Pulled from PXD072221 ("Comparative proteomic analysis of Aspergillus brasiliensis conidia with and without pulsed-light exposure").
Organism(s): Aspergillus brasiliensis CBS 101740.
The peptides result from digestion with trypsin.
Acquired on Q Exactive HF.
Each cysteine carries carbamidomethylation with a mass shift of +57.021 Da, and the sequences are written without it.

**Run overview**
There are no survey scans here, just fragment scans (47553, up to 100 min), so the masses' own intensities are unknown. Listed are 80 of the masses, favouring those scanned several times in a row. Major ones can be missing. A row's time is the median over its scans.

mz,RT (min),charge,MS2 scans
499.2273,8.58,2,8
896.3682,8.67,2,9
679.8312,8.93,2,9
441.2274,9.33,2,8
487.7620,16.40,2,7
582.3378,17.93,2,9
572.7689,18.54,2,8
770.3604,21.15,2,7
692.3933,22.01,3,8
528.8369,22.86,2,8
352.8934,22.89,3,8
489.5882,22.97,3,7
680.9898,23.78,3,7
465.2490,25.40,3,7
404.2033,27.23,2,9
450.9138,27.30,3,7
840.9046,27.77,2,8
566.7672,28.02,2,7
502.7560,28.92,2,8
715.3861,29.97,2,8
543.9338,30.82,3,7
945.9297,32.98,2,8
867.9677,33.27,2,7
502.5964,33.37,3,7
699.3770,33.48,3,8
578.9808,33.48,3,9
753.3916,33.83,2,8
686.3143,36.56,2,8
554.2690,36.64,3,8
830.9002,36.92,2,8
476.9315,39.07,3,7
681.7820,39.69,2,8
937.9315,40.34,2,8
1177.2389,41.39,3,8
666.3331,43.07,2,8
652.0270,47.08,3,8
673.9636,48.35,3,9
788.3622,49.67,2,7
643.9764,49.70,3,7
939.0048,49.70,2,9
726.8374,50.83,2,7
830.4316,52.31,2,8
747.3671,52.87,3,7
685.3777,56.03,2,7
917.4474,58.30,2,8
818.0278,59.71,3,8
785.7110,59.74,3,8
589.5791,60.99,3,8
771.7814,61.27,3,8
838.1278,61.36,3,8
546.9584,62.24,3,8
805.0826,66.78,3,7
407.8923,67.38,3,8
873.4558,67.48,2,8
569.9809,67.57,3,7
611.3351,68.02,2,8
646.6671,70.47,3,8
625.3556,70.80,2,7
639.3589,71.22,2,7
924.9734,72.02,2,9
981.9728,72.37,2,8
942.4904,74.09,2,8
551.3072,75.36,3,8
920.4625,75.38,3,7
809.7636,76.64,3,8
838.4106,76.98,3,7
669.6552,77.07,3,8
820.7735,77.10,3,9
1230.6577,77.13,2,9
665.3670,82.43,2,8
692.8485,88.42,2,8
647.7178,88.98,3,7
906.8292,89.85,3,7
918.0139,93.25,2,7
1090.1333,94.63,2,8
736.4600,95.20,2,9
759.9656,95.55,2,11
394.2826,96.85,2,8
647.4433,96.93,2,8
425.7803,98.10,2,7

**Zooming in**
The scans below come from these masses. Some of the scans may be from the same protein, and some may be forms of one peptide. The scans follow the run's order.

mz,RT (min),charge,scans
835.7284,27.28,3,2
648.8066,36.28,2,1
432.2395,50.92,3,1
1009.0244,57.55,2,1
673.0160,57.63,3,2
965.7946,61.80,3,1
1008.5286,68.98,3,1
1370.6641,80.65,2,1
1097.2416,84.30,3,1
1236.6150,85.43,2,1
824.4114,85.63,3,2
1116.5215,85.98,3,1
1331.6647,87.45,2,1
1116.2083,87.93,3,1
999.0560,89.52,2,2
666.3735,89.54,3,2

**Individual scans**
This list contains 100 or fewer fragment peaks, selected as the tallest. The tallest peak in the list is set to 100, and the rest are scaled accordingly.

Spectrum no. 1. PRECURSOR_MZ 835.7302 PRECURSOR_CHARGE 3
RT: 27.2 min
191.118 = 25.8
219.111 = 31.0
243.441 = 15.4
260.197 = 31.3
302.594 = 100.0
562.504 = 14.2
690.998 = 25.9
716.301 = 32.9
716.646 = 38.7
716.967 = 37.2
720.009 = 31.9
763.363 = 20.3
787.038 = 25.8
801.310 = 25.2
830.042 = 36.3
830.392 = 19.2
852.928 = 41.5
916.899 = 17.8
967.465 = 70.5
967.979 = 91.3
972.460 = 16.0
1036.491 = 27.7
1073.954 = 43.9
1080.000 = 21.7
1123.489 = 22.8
Suggested sequence: FAESHGGDLPRPHNDSDAQDVLK
Certainty: fairly confident, 90%
Explained peaks:
- 191.118: a2
- 219.111: b2
- 260.197: y2
- 720.009: y20^3+
- 801.310: b8
- 830.042: parent-NH3^3+
- 852.928: y15^2+
- 916.899: b17^2+
- 967.465: y18^2+
- 972.460: y9-H2O
- 1073.954: b20^2+
- 1123.489: b21^2+

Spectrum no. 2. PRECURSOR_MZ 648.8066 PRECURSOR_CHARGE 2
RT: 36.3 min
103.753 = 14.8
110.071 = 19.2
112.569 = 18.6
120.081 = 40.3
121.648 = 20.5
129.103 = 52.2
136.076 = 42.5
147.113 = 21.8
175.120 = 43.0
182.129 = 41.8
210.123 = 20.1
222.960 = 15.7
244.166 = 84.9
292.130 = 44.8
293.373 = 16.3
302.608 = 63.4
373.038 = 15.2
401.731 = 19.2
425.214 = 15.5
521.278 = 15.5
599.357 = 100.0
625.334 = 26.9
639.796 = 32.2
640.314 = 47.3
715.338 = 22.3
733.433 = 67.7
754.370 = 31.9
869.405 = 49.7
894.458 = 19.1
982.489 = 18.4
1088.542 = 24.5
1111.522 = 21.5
Suggested sequence: QGEIDESLYSR
Certainty: confident, 99%
Explained peaks:
- 136.076: imm(Y)
- 175.120: y1
- 425.214: y3
- 521.278: y4-NH3
- 625.334: y5
- 754.370: y6
- 869.405: y7
- 982.489: y8

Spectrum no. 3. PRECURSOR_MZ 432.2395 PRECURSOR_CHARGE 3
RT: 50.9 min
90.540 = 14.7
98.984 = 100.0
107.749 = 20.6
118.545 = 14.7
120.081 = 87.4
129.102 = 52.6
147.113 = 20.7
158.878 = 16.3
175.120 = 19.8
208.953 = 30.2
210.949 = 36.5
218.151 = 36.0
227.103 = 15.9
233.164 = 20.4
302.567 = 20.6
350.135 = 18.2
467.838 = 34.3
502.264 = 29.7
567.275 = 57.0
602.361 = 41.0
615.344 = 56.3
Suggested sequence: KPEFLISDFAK
Certainty: confident, 99%
Explained peaks:
- 120.081: imm(F)
- 129.102: y1-H2O
- 147.113: y1
- 218.151: y2
- 350.135: SDF internal
- 502.264: b4
- 567.275: y5
- 615.344: b5

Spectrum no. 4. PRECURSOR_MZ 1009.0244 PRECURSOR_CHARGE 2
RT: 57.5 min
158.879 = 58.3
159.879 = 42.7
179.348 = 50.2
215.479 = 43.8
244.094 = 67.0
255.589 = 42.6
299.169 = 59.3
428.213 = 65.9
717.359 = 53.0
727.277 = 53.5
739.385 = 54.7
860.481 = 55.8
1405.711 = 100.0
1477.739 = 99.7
Suggested sequence: IANELASSLEEKVELDEK
Certainty: tentative, 60%
Competing matches: none of these [tentative, 40%]
Explained peaks:
- 299.169: b3
- 428.213: b4
- 860.481: y7
- 1405.711: y12

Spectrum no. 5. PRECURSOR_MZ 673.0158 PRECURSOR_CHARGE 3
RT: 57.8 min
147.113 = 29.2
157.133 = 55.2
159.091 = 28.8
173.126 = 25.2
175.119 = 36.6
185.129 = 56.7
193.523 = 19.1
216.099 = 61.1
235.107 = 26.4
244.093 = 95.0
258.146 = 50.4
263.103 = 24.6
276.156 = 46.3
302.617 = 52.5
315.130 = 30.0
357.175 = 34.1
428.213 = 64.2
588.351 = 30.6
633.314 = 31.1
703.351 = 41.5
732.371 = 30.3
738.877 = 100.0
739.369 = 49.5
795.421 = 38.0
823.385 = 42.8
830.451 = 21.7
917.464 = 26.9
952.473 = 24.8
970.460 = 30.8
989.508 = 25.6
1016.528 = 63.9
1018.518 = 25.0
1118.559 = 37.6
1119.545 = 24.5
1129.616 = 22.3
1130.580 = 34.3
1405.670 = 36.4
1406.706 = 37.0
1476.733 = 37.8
Suggested sequence: IANELASSLEEKVELDEK
Certainty: confident, 99%
Explained peaks:
- 147.113: y1
- 157.133: a2
- 185.129: b2
- 216.099: NE-CO internal
- 244.093: NE internal
- 258.146: y2-H2O
- 276.156: y2
- 315.130: ANE internal
- 357.175: NEL internal
- 428.213: b4
- 633.314: y5
- 703.351: y12^2+
- 732.371: y6
- 738.877: y13^2+
- 795.421: y14^2+
- 952.473: y17^2+
- 989.508: y8
- 1118.559: y9
- 1476.733: y13

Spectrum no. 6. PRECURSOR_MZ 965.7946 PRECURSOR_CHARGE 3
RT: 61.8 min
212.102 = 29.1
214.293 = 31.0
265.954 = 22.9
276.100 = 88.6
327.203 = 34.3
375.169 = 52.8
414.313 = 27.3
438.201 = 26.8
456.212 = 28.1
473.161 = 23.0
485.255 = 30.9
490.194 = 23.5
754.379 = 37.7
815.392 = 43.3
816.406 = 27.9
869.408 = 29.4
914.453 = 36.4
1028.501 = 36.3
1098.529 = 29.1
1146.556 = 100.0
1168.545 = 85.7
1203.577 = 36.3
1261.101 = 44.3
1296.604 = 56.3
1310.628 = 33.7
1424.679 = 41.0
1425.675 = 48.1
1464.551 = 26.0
Suggested sequence: M[Oxidation]QVDNPQETVEAIKQGEIDESLYSR
Certainty: fairly confident, 90%
Explained peaks:
- 212.102: b2-CH4SO
- 276.100: b2
- 375.169: b3
- 473.161: b4-NH3
- 490.194: b4
- 754.379: y6
- 869.408: y7
- 1146.556: y20^2+
- 1168.545: y10
- 1203.577: y21^2+
- 1261.101: y22^2+
- 1296.604: y11
- 1310.628: y23^2+
- 1424.679: y12
- 1425.675: y12 13C

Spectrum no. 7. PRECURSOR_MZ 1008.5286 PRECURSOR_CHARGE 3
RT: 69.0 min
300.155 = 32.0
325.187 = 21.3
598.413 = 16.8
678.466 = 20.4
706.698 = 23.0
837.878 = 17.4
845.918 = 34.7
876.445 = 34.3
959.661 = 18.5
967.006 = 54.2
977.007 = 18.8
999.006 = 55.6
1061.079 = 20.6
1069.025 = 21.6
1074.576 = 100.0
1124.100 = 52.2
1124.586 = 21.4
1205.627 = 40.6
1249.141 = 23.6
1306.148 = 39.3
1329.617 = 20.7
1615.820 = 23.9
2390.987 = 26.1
Suggested sequence: VAELNSYVPVTVHEGTNIAENLEQLKR
Certainty: tentative, 60%
Competing matches: none of these [tentative, 40%]
Explained peaks:
- 300.155: b3
- 876.445: b8
- 1074.576: y19^2+
- 1124.100: y20^2+
- 1205.627: y21^2+
- 1249.141: y22^2+

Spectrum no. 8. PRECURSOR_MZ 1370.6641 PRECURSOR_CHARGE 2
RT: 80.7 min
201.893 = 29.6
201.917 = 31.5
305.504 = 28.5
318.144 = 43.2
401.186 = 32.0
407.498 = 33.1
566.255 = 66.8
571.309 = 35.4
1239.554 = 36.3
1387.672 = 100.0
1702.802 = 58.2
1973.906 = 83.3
Suggested sequence: GPYTFSIGDVSDLGTYQSGGIYSQVK via the M+1 peak
Certainty: tentative, 60%
Competing matches: none of these [tentative, 40%]
Explained peaks:
- 318.144: b3
- 401.186: b4-H2O
- 566.255: b5
- 1239.554: b12
- 1387.672: y13
- 1702.802: y16
- 1973.906: y19

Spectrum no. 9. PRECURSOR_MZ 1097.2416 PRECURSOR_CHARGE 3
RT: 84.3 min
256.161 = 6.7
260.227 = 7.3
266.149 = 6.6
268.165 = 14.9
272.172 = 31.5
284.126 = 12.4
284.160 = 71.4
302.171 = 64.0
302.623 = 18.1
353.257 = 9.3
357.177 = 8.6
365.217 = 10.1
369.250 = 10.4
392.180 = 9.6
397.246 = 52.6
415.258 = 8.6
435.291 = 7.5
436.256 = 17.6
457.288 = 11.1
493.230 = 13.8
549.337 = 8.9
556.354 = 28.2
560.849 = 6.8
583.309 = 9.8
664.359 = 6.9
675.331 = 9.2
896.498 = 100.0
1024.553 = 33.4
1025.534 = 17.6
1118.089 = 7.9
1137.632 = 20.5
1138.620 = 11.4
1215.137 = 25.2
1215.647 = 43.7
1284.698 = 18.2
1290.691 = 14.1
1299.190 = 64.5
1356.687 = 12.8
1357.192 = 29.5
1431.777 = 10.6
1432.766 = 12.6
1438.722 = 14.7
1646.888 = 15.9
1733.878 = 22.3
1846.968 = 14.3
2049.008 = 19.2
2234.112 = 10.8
Suggested sequence: SLTLYDPAPVAISDLSSQFFLQPQDVGKPR
Certainty: confident, 99%
Explained peaks:
- 266.149: PAP internal
- 268.165: APV internal
- 272.172: y2
- 284.126: DPA internal
- 284.160: b3-H2O
- 302.171: b3
- 365.217: PAPV internal
- 392.180: LYD internal
- 397.246: b4-H2O
- 415.258: b4
- 436.256: PAPVA internal
- 457.288: y4
- 493.230: TLYD internal
- 549.337: PAPVAI internal
- 556.354: y5
- 583.309: PVAISD internal
- 675.331: b6-H2O
- 896.498: y8
- 1024.553: y9
- 1137.632: y10
- 1215.137: y22^2+
- 1215.647: y22^2+ 13C
- 1284.698: y11
- 1290.691: y24-NH3^2+
- 1299.190: y24^2+
- 1356.687: y25^2+
- 1357.192: y25^2+ 13C
- 1431.777: y12
- 1646.888: y14
- 1733.878: y15
- 1846.968: y16
- 2049.008: y18

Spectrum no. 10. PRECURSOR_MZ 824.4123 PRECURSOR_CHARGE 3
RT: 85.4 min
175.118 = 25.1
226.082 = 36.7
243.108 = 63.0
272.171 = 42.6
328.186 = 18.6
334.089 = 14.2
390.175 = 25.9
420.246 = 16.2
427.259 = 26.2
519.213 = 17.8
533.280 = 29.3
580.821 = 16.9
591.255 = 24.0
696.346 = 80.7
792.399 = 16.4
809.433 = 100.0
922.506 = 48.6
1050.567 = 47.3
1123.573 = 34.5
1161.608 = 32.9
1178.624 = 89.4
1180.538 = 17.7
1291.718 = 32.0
Suggested sequence: NQFEAQYNNAIQQLLYNFPR
Certainty: confident, 99%
Explained peaks:
- 175.118: y1
- 226.082: b2-NH3
- 243.108: b2
- 272.171: y2
- 390.175: b3
- 519.213: b4
- 533.280: y4
- 696.346: y5
- 792.399: y6-NH3
- 809.433: y6
- 922.506: y7
- 1050.567: y8
- 1161.608: y9-NH3
- 1178.624: y9
- 1291.718: y10

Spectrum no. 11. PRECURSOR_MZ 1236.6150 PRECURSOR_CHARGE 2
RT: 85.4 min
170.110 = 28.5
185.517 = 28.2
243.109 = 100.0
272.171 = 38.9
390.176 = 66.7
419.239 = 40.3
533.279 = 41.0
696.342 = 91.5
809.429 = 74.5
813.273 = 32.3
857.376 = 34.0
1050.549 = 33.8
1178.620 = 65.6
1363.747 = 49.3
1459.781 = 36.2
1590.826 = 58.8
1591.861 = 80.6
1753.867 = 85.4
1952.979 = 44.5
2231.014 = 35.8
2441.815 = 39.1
Suggested sequence: NQFEAQYNNAIQQLLYNFPR via the M+1 peak
Certainty: confident, 99%
Explained peaks:
- 243.109: b2
- 272.171: y2
- 390.176: b3
- 419.239: y3
- 533.279: y4
- 696.342: y5
- 809.429: y6
- 1178.620: y9
- 1459.781: y12-NH3
- 1590.826: y13
- 1952.979: y16

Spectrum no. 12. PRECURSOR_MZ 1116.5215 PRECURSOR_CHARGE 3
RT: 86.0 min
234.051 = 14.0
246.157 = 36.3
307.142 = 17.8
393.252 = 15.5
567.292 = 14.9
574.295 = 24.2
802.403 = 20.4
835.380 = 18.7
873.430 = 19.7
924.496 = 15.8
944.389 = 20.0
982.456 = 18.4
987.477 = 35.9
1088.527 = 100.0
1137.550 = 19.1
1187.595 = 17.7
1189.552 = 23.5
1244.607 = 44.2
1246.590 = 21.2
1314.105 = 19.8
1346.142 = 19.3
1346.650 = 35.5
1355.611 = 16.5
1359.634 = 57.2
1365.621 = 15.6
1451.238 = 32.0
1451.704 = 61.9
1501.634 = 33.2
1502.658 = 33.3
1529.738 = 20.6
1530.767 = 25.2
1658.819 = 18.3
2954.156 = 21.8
Suggested sequence: VGPDTEHVFNEEFWEGLDGVTNALDNVDAR via the M+2 peak
Certainty: fairly confident, 90%
Explained peaks:
- 246.157: y2
- 574.295: y5
- 802.403: y7
- 835.380: b8
- 873.430: y8
- 982.456: b9
- 987.477: y9
- 1088.527: y10
- 1187.595: y11
- 1244.607: y12
- 1359.634: y13
- 1365.621: y24-NH3^2+
- 1501.634: b13
- 1529.738: y15
- 1658.819: y16

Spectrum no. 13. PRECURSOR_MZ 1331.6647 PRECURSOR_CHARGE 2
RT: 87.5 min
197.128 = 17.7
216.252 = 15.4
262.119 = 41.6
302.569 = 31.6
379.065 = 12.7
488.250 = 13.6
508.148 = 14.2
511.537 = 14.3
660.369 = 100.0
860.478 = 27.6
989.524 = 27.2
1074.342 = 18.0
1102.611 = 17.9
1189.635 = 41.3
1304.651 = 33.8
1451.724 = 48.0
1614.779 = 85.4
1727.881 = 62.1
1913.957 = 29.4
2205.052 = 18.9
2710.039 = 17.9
Suggested sequence: FNPVYQWLYFDSLESLPTSVTR
Certainty: confident, 99%
Explained peaks:
- 197.128: PV internal
- 262.119: b2
- 488.250: PVYQ internal
- 660.369: y6
- 860.478: y8
- 989.524: y9
- 1102.611: y10
- 1189.635: y11
- 1304.651: y12
- 1451.724: y13
- 1614.779: y14
- 1727.881: y15
- 1913.957: y16
- 2205.052: y18

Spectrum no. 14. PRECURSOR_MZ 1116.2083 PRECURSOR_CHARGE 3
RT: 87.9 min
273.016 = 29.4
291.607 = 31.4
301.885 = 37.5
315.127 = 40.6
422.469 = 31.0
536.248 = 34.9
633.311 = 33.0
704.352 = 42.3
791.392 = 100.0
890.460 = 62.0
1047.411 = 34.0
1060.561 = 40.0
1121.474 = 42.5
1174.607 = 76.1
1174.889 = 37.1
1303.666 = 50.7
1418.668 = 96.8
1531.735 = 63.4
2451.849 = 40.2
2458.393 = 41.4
Suggested sequence: NFTVGDATGEEPVSGIVAAIDENGLVSALDETR
Certainty: fairly confident, 90%
Explained peaks:
- 633.311: y5
- 704.352: y6
- 791.392: y7
- 890.460: y8
- 1060.561: y10
- 1121.474: b11
- 1174.607: y11
- 1303.666: y12
- 1418.668: y13
- 1531.735: y14

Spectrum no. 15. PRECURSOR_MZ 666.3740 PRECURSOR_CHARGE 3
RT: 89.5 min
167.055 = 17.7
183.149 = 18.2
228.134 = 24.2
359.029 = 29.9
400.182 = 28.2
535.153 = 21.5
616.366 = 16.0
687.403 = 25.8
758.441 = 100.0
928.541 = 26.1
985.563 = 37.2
Suggested sequence: GDLNPLAALFGGIAAQEVLK
Certainty: fairly confident, 90%
Explained peaks:
- 228.134: LN internal
- 400.182: b4
- 616.366: y5
- 687.403: y6
- 758.441: y7
- 928.541: y9
- 985.563: y10

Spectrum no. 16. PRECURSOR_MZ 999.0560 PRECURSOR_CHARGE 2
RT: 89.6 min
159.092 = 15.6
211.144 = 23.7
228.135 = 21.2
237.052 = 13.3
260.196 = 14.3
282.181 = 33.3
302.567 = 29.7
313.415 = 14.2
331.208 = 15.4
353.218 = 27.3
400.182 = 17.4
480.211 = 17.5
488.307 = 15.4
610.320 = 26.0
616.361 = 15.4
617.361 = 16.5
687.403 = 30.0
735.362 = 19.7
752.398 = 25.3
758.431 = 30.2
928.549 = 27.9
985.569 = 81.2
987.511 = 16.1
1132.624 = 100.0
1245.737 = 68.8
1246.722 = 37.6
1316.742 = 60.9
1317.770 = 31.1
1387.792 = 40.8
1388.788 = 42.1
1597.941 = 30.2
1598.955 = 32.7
Same neutral mass as scan 15, in a different charge state and at about the same time. Recurring here: that scan's b4, y5, y6, y7, y9 and y10.
Suggested sequence: GDLNPLAALFGGIAAQEVLK
Certainty: confident, 99%
Explained peaks:
- 211.144: PL internal
- 228.135: LN internal
- 260.196: y2
- 282.181: PLA internal
- 353.218: PLAA internal
- 400.182: b4
- 480.211: b5-NH3
- 488.307: y4
- 610.320: b6
- 616.361: y5
- 687.403: y6
- 735.362: b8-NH3
- 752.398: b8
- 758.431: y7
- 928.549: y9
- 985.569: y10
- 1132.624: y11
- 1245.737: y12
- 1316.742: y13
- 1387.792: y14
- 1388.788: y14 13C
- 1597.941: y16
- 1598.955: y16 13C

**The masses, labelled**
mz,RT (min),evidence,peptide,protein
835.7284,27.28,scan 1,FAESHGGDLPRPHNDSDAQDVLK,Glutathione S-transferase omega-like 2 (A0A1L9U5A7)
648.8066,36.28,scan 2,QGEIDESLYSR,Glutathione S-transferase omega-like 2 (A0A1L9U5A7)
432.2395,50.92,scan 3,KPEFLISDFAK,Glutathione S-transferase omega-like 2 (A0A1L9U5A7)
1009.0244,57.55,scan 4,IANELASSLEEKVELDEK (uncertain),"Glutathione S-transferase omega-like 2 (A0A1L9U5A7), if the peptide is right"
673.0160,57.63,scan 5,IANELASSLEEKVELDEK,Glutathione S-transferase omega-like 2 (A0A1L9U5A7)
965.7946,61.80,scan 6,M[Oxidation]QVDNPQETVEAIKQGEIDESLYSR,Glutathione S-transferase omega-like 2 (A0A1L9U5A7)
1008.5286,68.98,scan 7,VAELNSYVPVTVHEGTNIAENLEQLKR (uncertain),"Glutathione S-transferase omega-like 2 (A0A1L9U5A7), if the peptide is right"
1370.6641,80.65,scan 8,GPYTFSIGDVSDLGTYQSGGIYSQVK via the M+1 peak (uncertain),"Glutathione S-transferase omega-like 2 (A0A1L9U5A7), if the peptide is right"
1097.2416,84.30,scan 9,SLTLYDPAPVAISDLSSQFFLQPQDVGKPR,Glutathione S-transferase omega-like 2 (A0A1L9U5A7)
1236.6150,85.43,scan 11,NQFEAQYNNAIQQLLYNFPR via the M+1 peak,Glutathione S-transferase omega-like 2 (A0A1L9U5A7)
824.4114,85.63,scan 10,NQFEAQYNNAIQQLLYNFPR,Glutathione S-transferase omega-like 2 (A0A1L9U5A7)
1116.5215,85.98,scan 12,VGPDTEHVFNEEFWEGLDGVTNALDNVDAR via the M+2 peak,Glutathione S-transferase omega-like 2 (A0A1L9U5A7)
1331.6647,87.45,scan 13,FNPVYQWLYFDSLESLPTSVTR,Glutathione S-transferase omega-like 2 (A0A1L9U5A7)
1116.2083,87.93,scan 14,NFTVGDATGEEPVSGIVAAIDENGLVSALDETR,Glutathione S-transferase omega-like 2 (A0A1L9U5A7)
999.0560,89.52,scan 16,GDLNPLAALFGGIAAQEVLK,Glutathione S-transferase omega-like 2 (A0A1L9U5A7)
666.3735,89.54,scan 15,GDLNPLAALFGGIAAQEVLK,Glutathione S-transferase omega-like 2 (A0A1L9U5A7)

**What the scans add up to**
- Scans 1, 2, 3, 5, 6, 9, 10, 11, 12, 13, 14, 15 and 16: 11 peptides of Glutathione S-transferase omega-like 2 (ASPBRDRAFT_59296, A0A1L9U5A7). These scans cover residues 1-25, 66-95, 176-208, 281-291, 308-348, 359-378, 384-405, 520-549 and 679-698 of its 1447 residues. Scans 4, 7 and 8 may belong here too.